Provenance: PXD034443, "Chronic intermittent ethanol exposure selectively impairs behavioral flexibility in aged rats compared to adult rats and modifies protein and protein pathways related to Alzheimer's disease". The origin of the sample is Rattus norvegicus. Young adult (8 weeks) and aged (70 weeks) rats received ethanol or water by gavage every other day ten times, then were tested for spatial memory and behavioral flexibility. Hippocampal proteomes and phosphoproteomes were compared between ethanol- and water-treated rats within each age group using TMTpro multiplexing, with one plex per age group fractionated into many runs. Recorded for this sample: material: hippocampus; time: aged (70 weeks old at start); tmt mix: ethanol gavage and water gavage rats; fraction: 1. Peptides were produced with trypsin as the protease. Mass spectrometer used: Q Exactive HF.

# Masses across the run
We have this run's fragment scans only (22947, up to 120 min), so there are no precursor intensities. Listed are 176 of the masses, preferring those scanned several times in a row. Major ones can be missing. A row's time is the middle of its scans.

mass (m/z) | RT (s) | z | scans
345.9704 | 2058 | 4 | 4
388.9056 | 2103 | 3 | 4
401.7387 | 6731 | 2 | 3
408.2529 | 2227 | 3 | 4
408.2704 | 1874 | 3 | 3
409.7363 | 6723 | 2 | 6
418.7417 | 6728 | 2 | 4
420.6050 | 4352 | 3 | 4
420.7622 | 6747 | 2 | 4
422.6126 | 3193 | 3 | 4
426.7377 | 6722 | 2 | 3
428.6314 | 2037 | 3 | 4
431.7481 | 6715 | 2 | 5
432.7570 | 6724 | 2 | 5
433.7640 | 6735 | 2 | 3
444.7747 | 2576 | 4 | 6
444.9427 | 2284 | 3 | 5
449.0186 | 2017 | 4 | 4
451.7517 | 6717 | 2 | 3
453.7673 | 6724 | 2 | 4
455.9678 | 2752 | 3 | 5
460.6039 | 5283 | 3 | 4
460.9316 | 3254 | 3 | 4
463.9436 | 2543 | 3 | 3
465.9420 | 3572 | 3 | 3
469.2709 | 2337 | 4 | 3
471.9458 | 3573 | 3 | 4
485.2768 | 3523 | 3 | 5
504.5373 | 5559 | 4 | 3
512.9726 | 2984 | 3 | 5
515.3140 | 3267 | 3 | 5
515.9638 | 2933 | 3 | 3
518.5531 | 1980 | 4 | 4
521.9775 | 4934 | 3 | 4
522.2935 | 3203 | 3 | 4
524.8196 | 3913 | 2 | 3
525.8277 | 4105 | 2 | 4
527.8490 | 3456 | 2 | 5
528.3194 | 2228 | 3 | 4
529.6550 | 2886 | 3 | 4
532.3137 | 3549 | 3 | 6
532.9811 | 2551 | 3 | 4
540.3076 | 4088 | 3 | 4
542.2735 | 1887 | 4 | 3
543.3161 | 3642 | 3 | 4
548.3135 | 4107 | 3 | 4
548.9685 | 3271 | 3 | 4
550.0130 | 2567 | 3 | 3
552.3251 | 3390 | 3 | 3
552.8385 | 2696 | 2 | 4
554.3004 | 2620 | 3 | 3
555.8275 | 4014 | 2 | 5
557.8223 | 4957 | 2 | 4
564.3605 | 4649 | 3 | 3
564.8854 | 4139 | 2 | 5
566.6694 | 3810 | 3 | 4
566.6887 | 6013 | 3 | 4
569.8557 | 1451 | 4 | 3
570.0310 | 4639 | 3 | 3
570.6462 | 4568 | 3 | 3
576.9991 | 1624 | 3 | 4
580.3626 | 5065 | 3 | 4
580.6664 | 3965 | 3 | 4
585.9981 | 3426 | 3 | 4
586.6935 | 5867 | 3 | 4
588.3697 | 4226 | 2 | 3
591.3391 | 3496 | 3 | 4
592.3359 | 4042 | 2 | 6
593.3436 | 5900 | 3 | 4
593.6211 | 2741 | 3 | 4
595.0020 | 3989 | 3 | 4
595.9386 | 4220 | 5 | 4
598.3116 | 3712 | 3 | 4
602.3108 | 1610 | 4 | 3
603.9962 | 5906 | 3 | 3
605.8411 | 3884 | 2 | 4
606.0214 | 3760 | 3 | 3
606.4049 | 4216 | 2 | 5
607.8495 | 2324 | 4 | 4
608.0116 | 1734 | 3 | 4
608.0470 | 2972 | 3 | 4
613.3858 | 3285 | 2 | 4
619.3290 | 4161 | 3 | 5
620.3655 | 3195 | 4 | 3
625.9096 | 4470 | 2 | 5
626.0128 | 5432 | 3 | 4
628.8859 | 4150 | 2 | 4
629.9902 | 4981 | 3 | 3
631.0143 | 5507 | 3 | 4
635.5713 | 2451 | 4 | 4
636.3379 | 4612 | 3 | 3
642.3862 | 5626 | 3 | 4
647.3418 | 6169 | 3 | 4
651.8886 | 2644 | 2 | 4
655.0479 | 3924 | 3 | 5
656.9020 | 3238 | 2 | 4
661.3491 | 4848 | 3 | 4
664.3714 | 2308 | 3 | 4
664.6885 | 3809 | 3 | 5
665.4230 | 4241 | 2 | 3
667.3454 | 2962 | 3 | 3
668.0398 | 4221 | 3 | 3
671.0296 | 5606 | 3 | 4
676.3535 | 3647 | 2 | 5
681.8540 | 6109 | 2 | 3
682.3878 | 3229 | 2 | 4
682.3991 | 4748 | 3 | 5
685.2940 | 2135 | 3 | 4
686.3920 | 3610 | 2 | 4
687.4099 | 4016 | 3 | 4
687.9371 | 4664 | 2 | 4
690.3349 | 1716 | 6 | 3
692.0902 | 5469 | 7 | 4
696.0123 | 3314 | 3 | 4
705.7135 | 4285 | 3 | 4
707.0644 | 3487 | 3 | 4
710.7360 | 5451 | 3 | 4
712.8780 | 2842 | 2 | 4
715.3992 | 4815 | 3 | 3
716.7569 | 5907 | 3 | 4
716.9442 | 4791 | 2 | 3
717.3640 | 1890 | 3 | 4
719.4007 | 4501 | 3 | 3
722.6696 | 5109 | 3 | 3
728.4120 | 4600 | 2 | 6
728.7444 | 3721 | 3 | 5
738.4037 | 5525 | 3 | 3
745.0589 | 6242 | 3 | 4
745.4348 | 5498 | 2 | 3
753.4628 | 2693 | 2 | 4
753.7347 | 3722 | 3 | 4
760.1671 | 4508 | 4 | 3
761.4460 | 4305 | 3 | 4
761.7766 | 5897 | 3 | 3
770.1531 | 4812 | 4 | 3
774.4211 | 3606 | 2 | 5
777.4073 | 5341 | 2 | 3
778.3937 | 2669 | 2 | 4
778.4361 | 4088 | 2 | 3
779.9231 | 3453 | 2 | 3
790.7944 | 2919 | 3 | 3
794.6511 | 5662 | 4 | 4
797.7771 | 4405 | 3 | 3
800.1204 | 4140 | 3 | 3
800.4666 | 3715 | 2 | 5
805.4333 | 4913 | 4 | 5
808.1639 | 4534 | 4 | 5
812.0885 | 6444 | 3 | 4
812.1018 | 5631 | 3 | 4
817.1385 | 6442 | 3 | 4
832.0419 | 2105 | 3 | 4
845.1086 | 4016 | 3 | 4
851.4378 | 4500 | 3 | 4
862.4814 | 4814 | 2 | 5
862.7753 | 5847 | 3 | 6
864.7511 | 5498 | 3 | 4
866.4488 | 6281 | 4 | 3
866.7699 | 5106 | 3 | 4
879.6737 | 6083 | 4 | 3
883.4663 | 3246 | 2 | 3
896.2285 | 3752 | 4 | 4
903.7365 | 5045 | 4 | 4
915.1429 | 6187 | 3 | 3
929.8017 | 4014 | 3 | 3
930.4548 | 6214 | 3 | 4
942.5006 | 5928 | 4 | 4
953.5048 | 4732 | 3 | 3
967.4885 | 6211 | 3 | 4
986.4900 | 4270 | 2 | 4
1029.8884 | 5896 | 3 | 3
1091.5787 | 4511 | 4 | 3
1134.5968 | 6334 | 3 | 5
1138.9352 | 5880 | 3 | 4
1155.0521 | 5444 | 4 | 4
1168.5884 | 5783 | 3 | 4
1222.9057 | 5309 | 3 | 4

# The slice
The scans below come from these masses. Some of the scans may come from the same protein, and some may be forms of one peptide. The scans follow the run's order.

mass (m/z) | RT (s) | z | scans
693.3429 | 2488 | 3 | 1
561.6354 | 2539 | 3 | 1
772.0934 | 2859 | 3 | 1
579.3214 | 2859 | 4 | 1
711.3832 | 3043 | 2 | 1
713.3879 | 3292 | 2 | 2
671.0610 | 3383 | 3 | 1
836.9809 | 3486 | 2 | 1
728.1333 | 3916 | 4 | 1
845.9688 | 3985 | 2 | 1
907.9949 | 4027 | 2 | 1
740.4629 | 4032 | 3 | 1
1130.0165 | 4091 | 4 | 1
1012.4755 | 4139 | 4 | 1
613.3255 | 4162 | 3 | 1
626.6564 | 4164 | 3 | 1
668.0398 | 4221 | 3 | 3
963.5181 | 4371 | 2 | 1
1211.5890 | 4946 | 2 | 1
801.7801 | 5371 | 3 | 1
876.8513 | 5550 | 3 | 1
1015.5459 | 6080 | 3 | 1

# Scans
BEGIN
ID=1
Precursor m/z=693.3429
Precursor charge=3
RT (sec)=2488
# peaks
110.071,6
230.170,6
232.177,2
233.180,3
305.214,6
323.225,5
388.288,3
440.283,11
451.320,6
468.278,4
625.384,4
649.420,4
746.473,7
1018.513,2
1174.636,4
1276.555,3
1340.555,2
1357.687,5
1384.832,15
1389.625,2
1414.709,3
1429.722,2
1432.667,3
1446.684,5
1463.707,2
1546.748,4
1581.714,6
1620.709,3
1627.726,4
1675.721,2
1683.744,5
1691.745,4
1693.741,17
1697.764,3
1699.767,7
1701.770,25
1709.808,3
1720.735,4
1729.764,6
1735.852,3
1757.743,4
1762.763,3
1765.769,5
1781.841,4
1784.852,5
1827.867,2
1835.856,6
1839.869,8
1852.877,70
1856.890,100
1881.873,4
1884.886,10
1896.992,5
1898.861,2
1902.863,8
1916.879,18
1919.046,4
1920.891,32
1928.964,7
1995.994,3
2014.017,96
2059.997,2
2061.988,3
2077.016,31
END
Best candidate: [+304.2071]-YM[+15.9949]C[+57.0215]ENQATISSK[+304.2071], carrying a sodium ion in place of a proton (+21.982 Da) at an undetermined site, probability 0.25
Fragment annotation: intact tag 305.21, a1 440.28, y1 451.32, b1 468.28, y3 625.38, b8-CH4SO 1276.56, b8 1340.56, y10-NH3 1446.68, y10 1463.71, y11-CH4SO 1546.75

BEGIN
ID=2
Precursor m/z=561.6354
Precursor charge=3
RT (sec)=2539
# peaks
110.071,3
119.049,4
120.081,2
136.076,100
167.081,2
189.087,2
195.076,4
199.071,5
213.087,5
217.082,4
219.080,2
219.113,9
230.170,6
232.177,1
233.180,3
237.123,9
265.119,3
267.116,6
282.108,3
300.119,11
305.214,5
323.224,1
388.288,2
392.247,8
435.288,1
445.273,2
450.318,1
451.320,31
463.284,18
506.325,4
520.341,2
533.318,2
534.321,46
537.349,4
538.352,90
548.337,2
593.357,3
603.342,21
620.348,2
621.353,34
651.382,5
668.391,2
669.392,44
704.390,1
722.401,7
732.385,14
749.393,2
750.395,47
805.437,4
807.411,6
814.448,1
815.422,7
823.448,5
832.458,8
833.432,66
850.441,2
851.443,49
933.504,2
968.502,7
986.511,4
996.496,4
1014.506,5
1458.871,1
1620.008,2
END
Best candidate: [+304.2071]-SAASETYMSK[+304.2071], probability 0.99
Fragment annotation: imm Y 136.08, internal SE-CO 189.09, internal SE-H2O 199.07, internal SE 217.08, internal MS 219.08, internal TY-CO 237.12, internal TY 265.12, intact tag 305.21, b1 392.25, a2 435.29, b2-H2O 445.27, y1 451.32, b2 463.28, a3 506.33, y2-H2O 520.34, b3 534.32, y2 538.35, a4 593.36, b4-H2O 603.34, b4 621.35, y3-H2O 651.38, y3 669.39, a5 722.40, b5-H2O 732.39, b5 750.40, y4-H2O 814.45, y4-NH3 815.42, a6 823.45, y4 832.46, b6-H2O 833.43, b6 851.44, y5 933.50, a7 986.51, b7-H2O 996.50, b7 1014.51

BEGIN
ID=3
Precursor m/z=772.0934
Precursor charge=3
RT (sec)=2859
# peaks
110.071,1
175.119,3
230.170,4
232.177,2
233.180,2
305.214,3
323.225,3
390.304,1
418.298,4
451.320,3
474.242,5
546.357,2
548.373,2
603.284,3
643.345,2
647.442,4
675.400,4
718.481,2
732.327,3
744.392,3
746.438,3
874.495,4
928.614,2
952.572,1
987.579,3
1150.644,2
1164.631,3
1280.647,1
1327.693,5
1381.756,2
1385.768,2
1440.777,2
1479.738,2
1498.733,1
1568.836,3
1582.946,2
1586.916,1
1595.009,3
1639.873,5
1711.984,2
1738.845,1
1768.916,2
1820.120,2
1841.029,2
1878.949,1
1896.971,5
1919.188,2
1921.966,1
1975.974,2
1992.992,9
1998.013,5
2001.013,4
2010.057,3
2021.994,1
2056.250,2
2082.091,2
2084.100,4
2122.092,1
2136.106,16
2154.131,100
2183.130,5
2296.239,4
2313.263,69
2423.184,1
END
Best candidate: [+304.2071]-LQEAQLYK[+304.2071]EEGNQR, probability 0.99
Fragment annotation: y1 175.12, intact tag 305.21, a1 390.30, b1 418.30, y4 474.24, b2 546.36, y5 603.28, b3 675.40, y6 732.33, b4 746.44, b5 874.50, b6 987.58, b7 1150.64, y7 1164.63, y8 1327.69, y9 1440.78, y10 1568.84, b8 1582.95, y11 1639.87, b9 1711.98, y12 1768.92, b10 1841.03, y13-H2O 1878.95, y13 1896.97

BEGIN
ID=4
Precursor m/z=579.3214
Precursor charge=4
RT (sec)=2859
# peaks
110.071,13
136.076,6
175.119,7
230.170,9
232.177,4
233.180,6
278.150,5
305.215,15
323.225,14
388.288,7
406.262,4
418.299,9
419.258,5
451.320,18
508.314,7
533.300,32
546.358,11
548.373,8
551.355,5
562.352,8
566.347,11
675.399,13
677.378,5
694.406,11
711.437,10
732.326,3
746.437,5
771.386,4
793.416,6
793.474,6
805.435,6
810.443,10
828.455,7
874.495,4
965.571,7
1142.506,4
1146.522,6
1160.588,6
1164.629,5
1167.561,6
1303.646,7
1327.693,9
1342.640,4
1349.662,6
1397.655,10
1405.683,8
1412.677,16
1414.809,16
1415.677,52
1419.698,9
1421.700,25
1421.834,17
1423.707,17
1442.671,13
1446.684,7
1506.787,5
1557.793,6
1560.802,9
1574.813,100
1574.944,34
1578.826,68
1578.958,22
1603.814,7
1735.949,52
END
Same neutral mass as scan 3, at another charge and at about the same time. The peaks in common include that scan's b2, b3, b4, b5, y1, y6, y7 and y8.
Best candidate: [+304.2071]-LQEAQLYK[+304.2071]EEGNQR, probability 0.90
Fragment annotation: imm Y 136.08, y1 175.12, intact tag 305.22, b1 418.30, b2 546.36, b3 675.40, y6 732.33, b4 746.44, b5 874.50, y7 1164.63, y8 1327.69

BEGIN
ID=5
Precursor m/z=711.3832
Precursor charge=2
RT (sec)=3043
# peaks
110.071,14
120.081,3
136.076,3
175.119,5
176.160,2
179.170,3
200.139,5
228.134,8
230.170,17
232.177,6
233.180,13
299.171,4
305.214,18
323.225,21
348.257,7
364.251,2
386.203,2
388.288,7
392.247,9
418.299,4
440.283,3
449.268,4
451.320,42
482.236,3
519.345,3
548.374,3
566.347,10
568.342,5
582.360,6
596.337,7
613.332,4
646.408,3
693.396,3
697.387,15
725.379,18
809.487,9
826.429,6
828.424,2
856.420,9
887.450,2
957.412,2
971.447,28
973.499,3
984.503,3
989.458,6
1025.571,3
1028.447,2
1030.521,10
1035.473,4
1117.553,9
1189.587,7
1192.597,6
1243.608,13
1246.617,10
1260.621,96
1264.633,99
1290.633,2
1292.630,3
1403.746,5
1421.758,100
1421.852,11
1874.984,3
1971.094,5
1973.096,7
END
Best candidate: [+304.2071]-SGFEMDK[+304.2071], probability 0.99
Fragment annotation: imm F 120.08, intact tag 305.21, a1 364.25, b1 392.25, b2 449.27, y1 451.32, y2 566.35, a3 568.34, b3 596.34, y3 697.39, b4 725.38, y4 826.43, a5 828.42, b5 856.42, b6 971.45, y5 973.50, y6 1030.52, precursor 1421.76

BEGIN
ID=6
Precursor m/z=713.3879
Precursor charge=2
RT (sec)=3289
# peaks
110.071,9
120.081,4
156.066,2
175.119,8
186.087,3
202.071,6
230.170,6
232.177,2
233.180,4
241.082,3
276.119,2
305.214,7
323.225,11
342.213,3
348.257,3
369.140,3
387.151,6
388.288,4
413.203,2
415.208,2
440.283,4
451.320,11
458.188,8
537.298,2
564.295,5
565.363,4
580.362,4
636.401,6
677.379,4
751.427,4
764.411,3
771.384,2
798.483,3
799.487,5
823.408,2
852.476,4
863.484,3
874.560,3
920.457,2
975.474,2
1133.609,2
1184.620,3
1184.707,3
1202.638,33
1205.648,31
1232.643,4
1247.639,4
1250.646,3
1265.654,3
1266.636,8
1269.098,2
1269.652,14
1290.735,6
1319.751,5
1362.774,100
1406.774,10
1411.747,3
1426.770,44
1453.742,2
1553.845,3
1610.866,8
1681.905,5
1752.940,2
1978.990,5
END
Best candidate: [+304.2071]-SGDLSM[+15.9949]NLLR, probability 0.90
Fragment annotation: y1 175.12, intact tag 305.21, b3 564.30, b4 677.38, b5 764.41, y7-CH4SO 798.48

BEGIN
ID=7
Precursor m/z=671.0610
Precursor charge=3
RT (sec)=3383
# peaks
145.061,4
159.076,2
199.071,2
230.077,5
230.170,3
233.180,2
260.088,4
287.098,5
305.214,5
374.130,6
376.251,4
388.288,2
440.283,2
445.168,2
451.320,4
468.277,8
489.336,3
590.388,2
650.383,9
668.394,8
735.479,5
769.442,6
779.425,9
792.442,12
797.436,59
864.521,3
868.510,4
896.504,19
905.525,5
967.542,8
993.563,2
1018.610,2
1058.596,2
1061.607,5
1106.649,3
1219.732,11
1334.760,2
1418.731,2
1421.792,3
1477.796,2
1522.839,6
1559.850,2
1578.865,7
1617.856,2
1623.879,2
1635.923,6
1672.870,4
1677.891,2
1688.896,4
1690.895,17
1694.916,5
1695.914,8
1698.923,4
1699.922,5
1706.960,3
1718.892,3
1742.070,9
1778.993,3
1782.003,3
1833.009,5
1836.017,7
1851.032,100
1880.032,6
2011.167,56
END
Best candidate: [+304.2071]-ALTSDILEEQRK[+304.2071], probability 0.90
Fragment annotation: intact tag 305.21, b1 376.25, y1 451.32, b2 489.34, b3 590.39, y3 735.48, b5 792.44, y4 864.52, b6 905.53, y5 993.56, b7 1018.61, y6 1106.65, y7 1219.73, y8 1334.76, y9 1421.79, y10 1522.84, y11 1635.92, precursor 2011.17

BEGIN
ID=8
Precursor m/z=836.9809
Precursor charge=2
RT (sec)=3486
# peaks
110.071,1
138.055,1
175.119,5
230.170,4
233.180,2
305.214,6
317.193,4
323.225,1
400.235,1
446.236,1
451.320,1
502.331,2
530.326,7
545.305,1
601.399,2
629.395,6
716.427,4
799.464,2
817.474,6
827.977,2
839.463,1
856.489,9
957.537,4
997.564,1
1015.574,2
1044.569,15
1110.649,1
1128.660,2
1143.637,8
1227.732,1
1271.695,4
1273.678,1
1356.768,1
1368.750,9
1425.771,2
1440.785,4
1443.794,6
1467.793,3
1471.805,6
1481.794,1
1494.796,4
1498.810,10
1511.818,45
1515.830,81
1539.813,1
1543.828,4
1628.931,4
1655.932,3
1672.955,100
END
Best candidate: [+304.2071]-PQVSTPTLVEAAR, probability 0.99
Fragment annotation: y1 175.12, intact tag 305.21, y3 317.19, y4 446.24, a2 502.33, b2 530.33, y5 545.31, a3 601.40, b3 629.40, b4 716.43, b5-H2O 799.46, b5 817.47, precursor-H2O²⁺ 827.98, y8-NH3 839.46, y8 856.49, y9 957.54, b7-H2O 997.56, b7 1015.57, y10 1044.57, b8-H2O 1110.65, b8 1128.66, y11 1143.64, b9 1227.73, y12 1271.70, b10 1356.77, precursor 1672.96

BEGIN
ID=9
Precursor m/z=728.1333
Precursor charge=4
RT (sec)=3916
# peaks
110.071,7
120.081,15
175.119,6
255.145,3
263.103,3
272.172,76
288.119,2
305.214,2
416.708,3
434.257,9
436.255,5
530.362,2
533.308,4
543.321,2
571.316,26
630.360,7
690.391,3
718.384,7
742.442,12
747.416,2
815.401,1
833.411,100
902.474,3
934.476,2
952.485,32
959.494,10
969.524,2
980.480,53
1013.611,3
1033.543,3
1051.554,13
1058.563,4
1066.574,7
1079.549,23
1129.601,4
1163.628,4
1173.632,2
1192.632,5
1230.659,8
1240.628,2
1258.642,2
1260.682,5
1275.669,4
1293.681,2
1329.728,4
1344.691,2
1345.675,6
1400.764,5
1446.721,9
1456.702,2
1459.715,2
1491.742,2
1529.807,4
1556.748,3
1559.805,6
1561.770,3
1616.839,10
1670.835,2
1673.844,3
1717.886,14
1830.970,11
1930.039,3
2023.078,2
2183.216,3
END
Best candidate: [+304.2071]-EHFDFVLTSEAVGC[+57.0215]PK[+304.2071]PDPR, probability 0.99
Fragment annotation: imm H 110.07, imm F 120.08, y1 175.12, y2-NH3 255.15, internal FD 263.10, y2 272.17, internal SEA 288.12, intact tag 305.21, b1 434.26, internal PK[+304.2071] 530.36, a2 543.32, b2 571.32, a3 690.39, b3 718.38, internal PK[+304.2071]PD 742.44, internal GC[+57.0215]PK[+304.2071] 747.42, b4-H2O 815.40, b4 833.41, a5 952.49, b5 980.48, y6 1013.61, a6 1051.55, b6 1079.55, y7 1173.63, b7 1192.63, y8 1230.66, b8-H2O 1275.67, b8 1293.68, y9 1329.73, y10 1400.76, b10-H2O 1491.74, y11 1529.81, y12 1616.84, y13 1717.89, y14 1830.97, y15 1930.04

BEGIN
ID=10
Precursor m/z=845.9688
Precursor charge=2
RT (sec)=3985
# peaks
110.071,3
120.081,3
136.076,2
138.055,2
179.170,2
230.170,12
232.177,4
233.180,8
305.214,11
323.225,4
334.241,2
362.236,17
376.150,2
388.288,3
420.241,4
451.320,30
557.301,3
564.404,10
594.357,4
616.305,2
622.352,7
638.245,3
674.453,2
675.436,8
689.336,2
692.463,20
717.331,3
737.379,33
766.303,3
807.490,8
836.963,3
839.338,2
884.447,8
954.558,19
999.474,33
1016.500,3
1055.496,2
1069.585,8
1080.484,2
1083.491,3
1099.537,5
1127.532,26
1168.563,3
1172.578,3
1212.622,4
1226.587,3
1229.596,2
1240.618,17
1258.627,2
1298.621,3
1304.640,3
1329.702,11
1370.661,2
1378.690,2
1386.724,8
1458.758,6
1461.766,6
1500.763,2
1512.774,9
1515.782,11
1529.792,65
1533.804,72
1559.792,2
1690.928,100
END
Best candidate: [+304.2071]-GPYDFDQIK[+304.2071], probability 0.99
Fragment annotation: imm F 120.08, imm Y 136.08, intact tag 305.21, a1 334.24, b1 362.24, internal PYD 376.15, y1 451.32, y2 564.40, a3 594.36, b3 622.35, internal PYDFD 638.25, y3-H2O 674.45, y3-NH3 675.44, y3 692.46, b4 737.38, internal PYDFDQ 766.30, y4 807.49, precursor-H2O²⁺ 836.96, b5 884.45, y5 954.56, b6 999.47, y6 1069.59, a7 1099.54, b7 1127.53, a8 1212.62, b8 1240.62, y8 1329.70, precursor 1690.93

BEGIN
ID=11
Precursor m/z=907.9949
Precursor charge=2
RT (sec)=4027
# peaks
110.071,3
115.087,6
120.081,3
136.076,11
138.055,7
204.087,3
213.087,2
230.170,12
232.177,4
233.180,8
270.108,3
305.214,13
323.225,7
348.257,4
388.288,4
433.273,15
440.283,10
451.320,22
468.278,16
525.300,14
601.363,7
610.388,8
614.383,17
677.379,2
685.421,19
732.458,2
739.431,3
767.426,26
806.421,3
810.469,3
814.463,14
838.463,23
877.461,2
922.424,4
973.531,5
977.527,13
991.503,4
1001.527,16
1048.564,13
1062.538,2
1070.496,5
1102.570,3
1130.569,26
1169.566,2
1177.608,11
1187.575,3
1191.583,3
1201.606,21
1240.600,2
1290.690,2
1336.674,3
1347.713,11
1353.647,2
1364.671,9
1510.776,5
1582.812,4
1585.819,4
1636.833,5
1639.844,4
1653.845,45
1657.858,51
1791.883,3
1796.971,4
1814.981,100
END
Best candidate: [+304.2071]-YGIEAYEAYK[+304.2071], probability 0.99
Fragment annotation: imm Y 136.08, intact tag 305.21, a1 440.28, y1 451.32, b1 468.28, b2 525.30, a3 610.39, y2 614.38, y3 685.42, a4 739.43, b4 767.43, a5 810.47, y4 814.46, b5 838.46, a6 973.53, y5 977.53, b6 1001.53, y6 1048.56, a7 1102.57, b7 1130.57, y7 1177.61, b8 1201.61, y8 1290.69, a9 1336.67, y9 1347.71, b9 1364.67, precursor 1814.98

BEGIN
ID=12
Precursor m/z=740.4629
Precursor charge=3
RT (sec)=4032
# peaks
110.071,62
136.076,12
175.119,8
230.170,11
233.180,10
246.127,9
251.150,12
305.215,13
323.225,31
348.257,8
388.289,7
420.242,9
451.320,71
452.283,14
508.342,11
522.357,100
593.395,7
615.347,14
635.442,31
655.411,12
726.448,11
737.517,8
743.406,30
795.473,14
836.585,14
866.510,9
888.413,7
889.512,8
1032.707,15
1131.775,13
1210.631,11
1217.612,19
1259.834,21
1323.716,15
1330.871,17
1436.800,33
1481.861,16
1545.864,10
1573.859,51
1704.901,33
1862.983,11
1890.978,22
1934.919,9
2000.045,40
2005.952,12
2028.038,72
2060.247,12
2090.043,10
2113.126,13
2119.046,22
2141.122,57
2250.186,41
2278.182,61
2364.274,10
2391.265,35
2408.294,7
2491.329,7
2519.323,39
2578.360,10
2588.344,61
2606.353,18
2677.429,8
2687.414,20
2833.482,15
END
Best candidate: [+304.2071]-K[+304.2071]VPVVQAYAFGK[+304.2071], probability 0.99
Fragment annotation: imm Y 136.08, intact tag 305.22, y1 451.32, y2 508.34, y3 655.41, y4 726.45, b1 737.52, b2 836.59, y5 889.51, b4 1032.71, b5 1131.78, b6 1259.83, b7 1330.87

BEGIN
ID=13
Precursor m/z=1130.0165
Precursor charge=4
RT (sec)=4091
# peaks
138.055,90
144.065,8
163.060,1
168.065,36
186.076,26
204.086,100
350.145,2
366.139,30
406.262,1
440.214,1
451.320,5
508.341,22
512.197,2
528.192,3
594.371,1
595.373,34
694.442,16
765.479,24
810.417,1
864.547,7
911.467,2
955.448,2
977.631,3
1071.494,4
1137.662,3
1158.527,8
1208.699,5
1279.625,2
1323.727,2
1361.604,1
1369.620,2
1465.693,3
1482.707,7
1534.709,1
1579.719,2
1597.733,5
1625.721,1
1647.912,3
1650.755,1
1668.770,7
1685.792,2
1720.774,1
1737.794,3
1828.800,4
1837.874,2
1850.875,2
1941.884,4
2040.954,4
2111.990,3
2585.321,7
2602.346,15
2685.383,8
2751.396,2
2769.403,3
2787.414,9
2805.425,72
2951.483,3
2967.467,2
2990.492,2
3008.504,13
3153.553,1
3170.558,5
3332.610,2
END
Best candidate: [+304.2071]-TNSTC[+57.0215]SPNLDAC[+57.0215]LVAVSGK[+304.2071], glycosylated (about 1915 Da of glycan, composition uncertain), probability 0.90
Fragment annotation: oxonium HexNAc fragment 138.06, oxonium HexNAc fragment 144.07, oxonium HexNAc-2H2O 168.07, oxonium HexNAc-H2O 186.08, oxonium HexNAc 204.09, oxonium HexHexNAc 366.14, b1 406.26, internal PNLD 440.21, y1 451.32, y2 508.34, oxonium HexHexNAcFuc 512.20, oxonium Hex2HexNAc 528.19, y3 595.37, y4 694.44, y5 765.48, y6 864.55, b6 955.45, y7 977.63, y8 1137.66, y9 1208.70, b9 1279.63, y10 1323.73, b11 1465.69, a12 1597.73, b12 1625.72, y13 1647.91, b14 1837.87, Y0 2602.35, Y1 2805.43, Y1+Fuc 2951.48, Y2 3008.50, Y3 3170.56, Y4 3332.61

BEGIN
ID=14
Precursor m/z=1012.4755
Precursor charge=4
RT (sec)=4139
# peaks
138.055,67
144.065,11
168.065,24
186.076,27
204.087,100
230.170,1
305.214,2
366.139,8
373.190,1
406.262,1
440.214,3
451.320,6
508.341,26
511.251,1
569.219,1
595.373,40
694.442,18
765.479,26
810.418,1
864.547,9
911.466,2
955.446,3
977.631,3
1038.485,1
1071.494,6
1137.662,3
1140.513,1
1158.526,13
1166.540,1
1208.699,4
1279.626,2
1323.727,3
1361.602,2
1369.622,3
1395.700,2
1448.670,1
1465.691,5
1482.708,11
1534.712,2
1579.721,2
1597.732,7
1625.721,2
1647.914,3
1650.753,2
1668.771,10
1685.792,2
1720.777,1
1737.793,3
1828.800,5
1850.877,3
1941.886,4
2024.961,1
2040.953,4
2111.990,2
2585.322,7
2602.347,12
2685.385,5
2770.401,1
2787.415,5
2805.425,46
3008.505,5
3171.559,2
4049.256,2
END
Best candidate: [+304.2071]-TNSTC[+57.0215]SPNLDAC[+57.0215]LVAVSGK[+304.2071] carrying about 1445 Da of N-glycan of unsettled composition, probability 0.90
Fragment annotation: oxonium HexNAc fragment 138.06, oxonium HexNAc fragment 144.07, oxonium HexNAc-2H2O 168.07, oxonium HexNAc-H2O 186.08, oxonium HexNAc 204.09, intact tag 305.21, oxonium HexHexNAc 366.14, internal C[+57.0215]LV 373.19, b1 406.26, internal PNLD 440.21, y1 451.32, y2 508.34, internal PNLDA 511.25, y3 595.37, y4 694.44, y5 765.48, y6 864.55, b6 955.45, y7 977.63, y8 1137.66, b8 1166.54, y9 1208.70, b9 1279.63, y10 1323.73, b11-NH3 1448.67, b11 1465.69, a12 1597.73, b12 1625.72, y13 1647.91, Y0 2602.35, Y1 2805.43, Y2 3008.51

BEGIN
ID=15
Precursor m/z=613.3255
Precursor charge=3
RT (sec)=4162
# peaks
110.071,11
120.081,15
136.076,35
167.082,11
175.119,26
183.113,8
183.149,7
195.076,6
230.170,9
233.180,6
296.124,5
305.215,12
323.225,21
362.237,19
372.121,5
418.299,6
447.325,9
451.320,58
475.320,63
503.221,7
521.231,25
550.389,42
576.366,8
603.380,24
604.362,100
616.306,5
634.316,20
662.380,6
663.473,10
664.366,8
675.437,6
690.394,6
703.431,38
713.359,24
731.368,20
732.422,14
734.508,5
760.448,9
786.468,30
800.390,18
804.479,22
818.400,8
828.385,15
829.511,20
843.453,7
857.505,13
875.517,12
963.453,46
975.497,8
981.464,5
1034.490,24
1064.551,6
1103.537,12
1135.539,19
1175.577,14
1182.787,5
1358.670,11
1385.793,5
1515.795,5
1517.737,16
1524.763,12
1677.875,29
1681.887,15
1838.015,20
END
Best candidate: [+304.2071]-GLEVTAYS[-18.0106]PLGSSDR, probability 0.85
Fragment annotation: imm Y 136.08, internal S[-18.0106]P 167.08, y1 175.12, intact tag 305.22, b1 362.24, a2 447.33, b2 475.32, y5-H2O 503.22, y5 521.23, a3 576.37, b3 604.36, y6-H2O 616.31, y6 634.32, a4 675.44, b4 703.43, y7-H2O 713.36, y7 731.37, b5-H2O 786.47, y8 800.39, b5 804.48, b6-H2O 857.51, b6 875.52, y9 963.45, y10 1034.49, y11 1135.54

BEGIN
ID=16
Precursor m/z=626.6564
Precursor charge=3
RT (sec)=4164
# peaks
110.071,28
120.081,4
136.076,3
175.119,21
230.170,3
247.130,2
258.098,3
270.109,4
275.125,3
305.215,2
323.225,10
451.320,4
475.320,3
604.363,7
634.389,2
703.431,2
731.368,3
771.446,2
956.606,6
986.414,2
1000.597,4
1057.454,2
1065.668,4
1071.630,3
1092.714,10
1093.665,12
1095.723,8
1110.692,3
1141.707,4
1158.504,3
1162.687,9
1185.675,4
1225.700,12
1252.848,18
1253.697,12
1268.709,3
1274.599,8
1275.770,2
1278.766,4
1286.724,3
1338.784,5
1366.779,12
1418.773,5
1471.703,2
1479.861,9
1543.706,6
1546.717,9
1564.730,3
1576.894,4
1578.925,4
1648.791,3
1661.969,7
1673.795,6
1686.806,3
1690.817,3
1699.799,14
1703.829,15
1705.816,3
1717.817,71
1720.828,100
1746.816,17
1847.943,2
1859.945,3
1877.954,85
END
Best candidate: unknown

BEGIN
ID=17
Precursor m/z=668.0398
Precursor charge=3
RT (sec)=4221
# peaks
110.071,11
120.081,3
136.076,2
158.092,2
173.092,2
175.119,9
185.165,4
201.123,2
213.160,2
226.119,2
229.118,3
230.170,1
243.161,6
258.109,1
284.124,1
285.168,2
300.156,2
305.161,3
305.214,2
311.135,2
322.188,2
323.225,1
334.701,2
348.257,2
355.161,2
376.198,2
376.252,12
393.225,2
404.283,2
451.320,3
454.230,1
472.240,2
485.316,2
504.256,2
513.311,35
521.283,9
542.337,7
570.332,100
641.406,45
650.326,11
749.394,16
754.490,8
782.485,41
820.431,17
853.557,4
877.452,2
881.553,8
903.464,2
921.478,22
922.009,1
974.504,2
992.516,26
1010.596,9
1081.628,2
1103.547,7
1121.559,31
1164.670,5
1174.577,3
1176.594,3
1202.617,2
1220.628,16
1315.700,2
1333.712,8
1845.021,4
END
Best candidate: [+304.2071]-AHGVLVEATAVEQAFR, probability 0.99
Fragment annotation: imm H 110.07, imm F 120.08, y1-NH3 158.09, internal AT 173.09, y1 175.12, internal VL-CO 185.17, internal VE-CO 201.12, internal VL 213.16, internal VE 229.12, internal EQ 258.11, internal VEA 300.16, y2-NH3 305.16, intact tag 305.21, y2 322.19, a1 348.26, y3-NH3 376.20, b1 376.25, y3 393.23, a2 485.32, y4-NH3 504.26, b2 513.31, y4 521.28, a3 542.34, b3 570.33, y5 650.33, y6 749.39, a5 754.49, b5 782.49, y7 820.43, a6 853.56, b6 881.55, y8-H2O 903.46, y8 921.48, y9-H2O 974.50, y9 992.52, b7 1010.60, b8 1081.63, y10-H2O 1103.55, y10 1121.56, b9-H2O 1164.67, y11-H2O 1202.62, y11 1220.63, y12-H2O 1315.70, y12 1333.71

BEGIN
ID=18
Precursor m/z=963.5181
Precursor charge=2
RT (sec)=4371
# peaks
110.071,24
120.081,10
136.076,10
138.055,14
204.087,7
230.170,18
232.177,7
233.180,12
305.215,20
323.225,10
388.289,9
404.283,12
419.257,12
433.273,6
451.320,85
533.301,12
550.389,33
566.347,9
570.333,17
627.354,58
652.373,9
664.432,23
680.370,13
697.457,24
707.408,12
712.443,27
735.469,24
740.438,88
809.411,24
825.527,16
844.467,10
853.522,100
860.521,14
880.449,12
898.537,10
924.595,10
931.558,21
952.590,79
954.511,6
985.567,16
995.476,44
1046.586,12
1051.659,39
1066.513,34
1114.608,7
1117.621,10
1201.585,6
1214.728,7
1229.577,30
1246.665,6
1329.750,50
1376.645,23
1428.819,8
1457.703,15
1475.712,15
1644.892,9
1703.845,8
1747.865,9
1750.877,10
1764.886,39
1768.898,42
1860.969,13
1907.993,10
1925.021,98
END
Best candidate: [+304.2071]-NNFEADAYFVK[+304.2071], probability 0.99
Fragment annotation: imm F 120.08, imm Y 136.08, intact tag 305.22, b1 419.26, y1 451.32, b2 533.30, y2 550.39, a3 652.37, b3 680.37, y3 697.46, b4 809.41, y4 860.52, b5 880.45, y5 931.56, precursor-H2O²⁺ 954.51, b6 995.48, y6 1046.59, b7 1066.51, y7 1117.62, a8 1201.59, b8 1229.58, y8 1246.67, b9 1376.65, b10-H2O 1457.70, b10 1475.71
Probably mixed in: [+304.2071]-GAHGIIVVYDVTDQESYANVK[+304.2071], 3+, precursor 962.85. Ions: b2 433.27, b3 570.33, b4 627.35, y3 664.43, y4 735.47, b5 740.44, b6 853.52, y5 898.54, b7 952.59, y6 985.57, b8 1051.66, y7 1114.61, b9 1214.73, b10 1329.75, b11 1428.82, b13 1644.89

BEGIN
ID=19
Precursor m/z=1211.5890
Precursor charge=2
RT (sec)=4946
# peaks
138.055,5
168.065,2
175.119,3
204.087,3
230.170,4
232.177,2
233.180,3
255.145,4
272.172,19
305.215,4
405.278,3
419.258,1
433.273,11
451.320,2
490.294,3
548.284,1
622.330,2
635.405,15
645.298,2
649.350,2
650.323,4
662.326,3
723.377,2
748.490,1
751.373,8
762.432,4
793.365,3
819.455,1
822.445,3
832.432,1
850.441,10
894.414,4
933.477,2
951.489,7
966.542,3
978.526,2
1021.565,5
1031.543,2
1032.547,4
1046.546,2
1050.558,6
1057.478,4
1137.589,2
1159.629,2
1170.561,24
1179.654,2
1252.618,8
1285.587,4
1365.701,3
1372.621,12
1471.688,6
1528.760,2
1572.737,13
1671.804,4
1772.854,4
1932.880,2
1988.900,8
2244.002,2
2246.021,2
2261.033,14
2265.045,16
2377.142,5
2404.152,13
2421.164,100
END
Best candidate: [+304.2071]-QGC[+57.0215]TVTVSDLYTMNFEPR, probability 0.99
Fragment annotation: y1 175.12, y2-NH3 255.15, y2 272.17, intact tag 305.22, a1 405.28, b1 433.27, b2 490.29, y4 548.28, a3 622.33, y5-NH3 645.30, b3 650.32, y5 662.33, a4 723.38, b4 751.37, y6 793.37, a5 822.45, b5-H2O 832.43, b5 850.44, y7 894.41, b6-H2O 933.48, b6 951.49, b7-H2O 1032.55, b7 1050.56, y8 1057.48, b8 1137.59, y9 1170.56, b9 1252.62, y10 1285.59, b10 1365.70, y11 1372.62, y12 1471.69, b11 1528.76, y13 1572.74, y14 1671.80, y15 1772.85, y16 1932.88

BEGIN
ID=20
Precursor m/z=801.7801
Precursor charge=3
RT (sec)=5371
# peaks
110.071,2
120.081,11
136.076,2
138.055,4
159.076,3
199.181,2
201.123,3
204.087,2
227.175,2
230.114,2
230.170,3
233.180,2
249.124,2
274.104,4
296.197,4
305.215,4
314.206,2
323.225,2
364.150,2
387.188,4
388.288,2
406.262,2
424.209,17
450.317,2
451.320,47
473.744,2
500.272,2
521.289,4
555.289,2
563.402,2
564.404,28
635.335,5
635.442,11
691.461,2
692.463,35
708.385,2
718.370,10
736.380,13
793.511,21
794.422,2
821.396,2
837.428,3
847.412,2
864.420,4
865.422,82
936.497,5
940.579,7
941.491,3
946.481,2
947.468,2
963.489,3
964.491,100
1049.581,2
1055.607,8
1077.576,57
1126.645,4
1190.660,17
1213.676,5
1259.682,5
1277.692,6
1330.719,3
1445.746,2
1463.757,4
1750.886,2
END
Best candidate: [+304.2071]-TDNTEVLLSADFTGAIK[+304.2071], probability 0.99
Fragment annotation: imm F 120.08, internal SA 159.08, internal LL-CO 199.18, internal LS 201.12, internal LL 227.18, internal TGA 230.11, internal FT 249.12, internal SAD 274.10, internal LLS-H2O 296.20, intact tag 305.22, internal LLS 314.21, internal DFT 364.15, internal LSAD 387.19, b1 406.26, y1 451.32, b2 521.29, y2 564.40, b3 635.34, y3 635.44, y4 692.46, a4 708.39, b4-H2O 718.37, b4 736.38, y5 793.51, a5 837.43, b5-H2O 847.41, b5 865.42, a6 936.50, y6 940.58, b6-H2O 946.48, b6-NH3 947.47, b6 964.49, a7 1049.58, y7 1055.61, b7 1077.58, y8 1126.65, b8 1190.66, y9 1213.68, b9-H2O 1259.68, b9 1277.69, b10-H2O 1330.72, b11-H2O 1445.75, b11 1463.76, b14-H2O 1750.89

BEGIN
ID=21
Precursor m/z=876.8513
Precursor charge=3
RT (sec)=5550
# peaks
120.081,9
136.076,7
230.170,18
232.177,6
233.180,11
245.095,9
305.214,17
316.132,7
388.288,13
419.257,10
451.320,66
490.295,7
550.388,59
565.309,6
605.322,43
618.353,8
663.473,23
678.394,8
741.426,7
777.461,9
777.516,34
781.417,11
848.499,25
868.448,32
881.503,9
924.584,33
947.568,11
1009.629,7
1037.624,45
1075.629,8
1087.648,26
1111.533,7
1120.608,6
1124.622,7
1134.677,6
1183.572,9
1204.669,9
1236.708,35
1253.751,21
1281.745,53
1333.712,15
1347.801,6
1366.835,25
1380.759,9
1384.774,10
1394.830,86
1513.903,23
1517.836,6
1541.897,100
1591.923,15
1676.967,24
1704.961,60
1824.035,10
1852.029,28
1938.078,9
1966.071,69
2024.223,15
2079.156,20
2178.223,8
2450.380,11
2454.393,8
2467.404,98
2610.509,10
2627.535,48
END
Best candidate: [+304.2071]-NADK[+304.2071]PFLFYFNIVK[+304.2071], probability 0.99
Fragment annotation: imm F 120.08, imm Y 136.08, intact tag 305.21, b1 419.26, y1 451.32, b2 490.30, y2 550.39, b3 605.32, y3 663.47, y4 777.52, y5 924.58, a4 1009.63, b4 1037.62, y6 1087.65, b5 1134.68, a6 1253.75, b6 1281.75, y8 1347.80, a7 1366.84, b7 1394.83, a8 1513.90, b8 1541.90, y10 1591.92, a9 1676.97, b9 1704.96, a10 1824.04, b10 1852.03, a11 1938.08, b11 1966.07, y11 2024.22, b12 2079.16, b13 2178.22

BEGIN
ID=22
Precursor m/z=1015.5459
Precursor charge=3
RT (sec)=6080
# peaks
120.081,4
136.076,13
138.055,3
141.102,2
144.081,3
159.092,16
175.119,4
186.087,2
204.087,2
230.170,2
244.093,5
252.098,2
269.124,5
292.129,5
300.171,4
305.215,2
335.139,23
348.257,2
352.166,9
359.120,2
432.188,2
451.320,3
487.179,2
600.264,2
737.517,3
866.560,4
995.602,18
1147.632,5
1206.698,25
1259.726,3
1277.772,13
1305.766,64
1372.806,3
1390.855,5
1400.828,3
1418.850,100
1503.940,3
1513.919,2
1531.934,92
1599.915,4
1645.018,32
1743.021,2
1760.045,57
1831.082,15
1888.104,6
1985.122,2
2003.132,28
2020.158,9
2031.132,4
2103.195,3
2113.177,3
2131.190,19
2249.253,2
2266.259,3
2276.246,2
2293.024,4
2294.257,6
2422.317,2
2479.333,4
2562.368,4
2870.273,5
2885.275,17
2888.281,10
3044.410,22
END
Best candidate: [+304.2071]-K[+304.2071]EEPNVLLLDAGDQYQGTIWF, probability 0.99
Fragment annotation: imm F 120.08, imm Y 136.08, imm W 159.09, internal QG 186.09, internal DQ 244.09, internal QY 292.13, internal IW 300.17, intact tag 305.22, y2 352.17, internal DAGD 359.12, b1 737.52, b2 866.56, b3 995.60, b15²⁺ 1147.63, b5 1206.70, a6 1277.77, b6 1305.77, a7 1390.86, b7-H2O 1400.83, b7 1418.85, a8 1503.94, b8-H2O 1513.92, b8 1531.93, b9 1645.02, b10-NH3 1743.02, b10 1760.05, b11 1831.08, b12 1888.10, b13-H2O 1985.12, b13 2003.13, a14 2103.20, b14-H2O 2113.18, b14 2131.19, a15 2266.26, b15-H2O 2276.25, b15 2294.26, b16 2422.32, b17 2479.33, b18-H2O 2562.37

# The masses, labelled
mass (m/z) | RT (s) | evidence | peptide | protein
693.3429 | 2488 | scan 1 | [+304.2071]-YM[+15.9949]C[+57.0215]ENQATISSK[+304.2071] with a sodium ion in place of a proton (+21.982 Da); the site is not settled (only a guess) | Alb, if the peptide is right
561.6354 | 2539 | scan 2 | [+304.2071]-SAASETYMSK[+304.2071] | Srgap3
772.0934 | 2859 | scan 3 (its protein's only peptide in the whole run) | [+304.2071]-LQEAQLYK[+304.2071]EEGNQR | Ttc9c (rests on one peptide)
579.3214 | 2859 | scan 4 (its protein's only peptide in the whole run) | [+304.2071]-LQEAQLYK[+304.2071]EEGNQR | Ttc9c (rests on one peptide)
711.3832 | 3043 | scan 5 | [+304.2071]-SGFEMDK[+304.2071] | Nt5e
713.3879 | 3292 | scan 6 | [+304.2071]-SGDLSM[+15.9949]NLLR | Srgap3
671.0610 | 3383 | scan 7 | [+304.2071]-ALTSDILEEQRK[+304.2071] | Nqo2
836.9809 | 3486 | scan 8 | [+304.2071]-PQVSTPTLVEAAR | Alb
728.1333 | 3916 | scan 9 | [+304.2071]-EHFDFVLTSEAVGC[+57.0215]PK[+304.2071]PDPR | Hdhd3
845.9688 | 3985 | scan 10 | [+304.2071]-GPYDFDQIK[+304.2071] | Wdr44
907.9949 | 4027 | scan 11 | [+304.2071]-YGIEAYEAYK[+304.2071] | Nqo2
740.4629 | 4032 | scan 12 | [+304.2071]-K[+304.2071]VPVVQAYAFGK[+304.2071] | Nt5e
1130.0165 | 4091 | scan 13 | [+304.2071]-TNSTC[+57.0215]SPNLDAC[+57.0215]LVAVSGK[+304.2071] carrying about 1915 Da of N-glycan of unsettled composition | Cd59
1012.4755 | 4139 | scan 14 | [+304.2071]-TNSTC[+57.0215]SPNLDAC[+57.0215]LVAVSGK[+304.2071], glycosylated (about 1445 Da of glycan, composition uncertain) | Cd59
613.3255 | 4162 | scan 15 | [+304.2071]-GLEVTAYS[-18.0106]PLGSSDR | Akr1a1
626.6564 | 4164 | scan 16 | unknown | -
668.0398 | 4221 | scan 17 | [+304.2071]-AHGVLVEATAVEQAFR | Hdhd3
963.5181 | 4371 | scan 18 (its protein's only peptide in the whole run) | [+304.2071]-NNFEADAYFVK[+304.2071] | Itfg1 (rests on one peptide)
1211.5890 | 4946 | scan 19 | [+304.2071]-QGC[+57.0215]TVTVSDLYTMNFEPR | Nqo2
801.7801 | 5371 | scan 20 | [+304.2071]-TDNTEVLLSADFTGAIK[+304.2071] | Wdr44
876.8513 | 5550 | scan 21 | [+304.2071]-NADK[+304.2071]PFLFYFNIVK[+304.2071] | Slc44a2
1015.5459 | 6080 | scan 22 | [+304.2071]-K[+304.2071]EEPNVLLLDAGDQYQGTIWF | Nt5e

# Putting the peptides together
- Scans 2 and 6: 2 peptides of SLIT-ROBO Rho GTPase activating protein 3 (Srgap3, A0A8I6GHT9). These scans cover residues 195-204 and 413-422 of its 1104 residues.
- Scans 5, 12 and 22: 3 peptides of 5'-nucleotidase (Nt5e, P21588). These scans cover residues 75-95, 223-229 and 276-287 of its 576 residues.
- Scans 7, 11 and 19: 3 peptides of Ribosyldihydronicotinamide dehydrogenase [quinone] (Nqo2, Q6AY80). These scans cover residues 33-50, 68-77 and 80-91 of its 231 residues.
- Scans 9 and 17: 2 peptides of Haloacid dehalogenase-like hydrolase domain-containing protein 3 (Hdhd3, A6J7V3). These scans cover residues 35-50 and 152-171 of its 251 residues.
- Scans 10 and 20: 2 peptides of WD repeat-containing protein 44 (Wdr44, A0A0G2K7S6). These scans cover residues 499-507 and 893-909 of its 919 residues.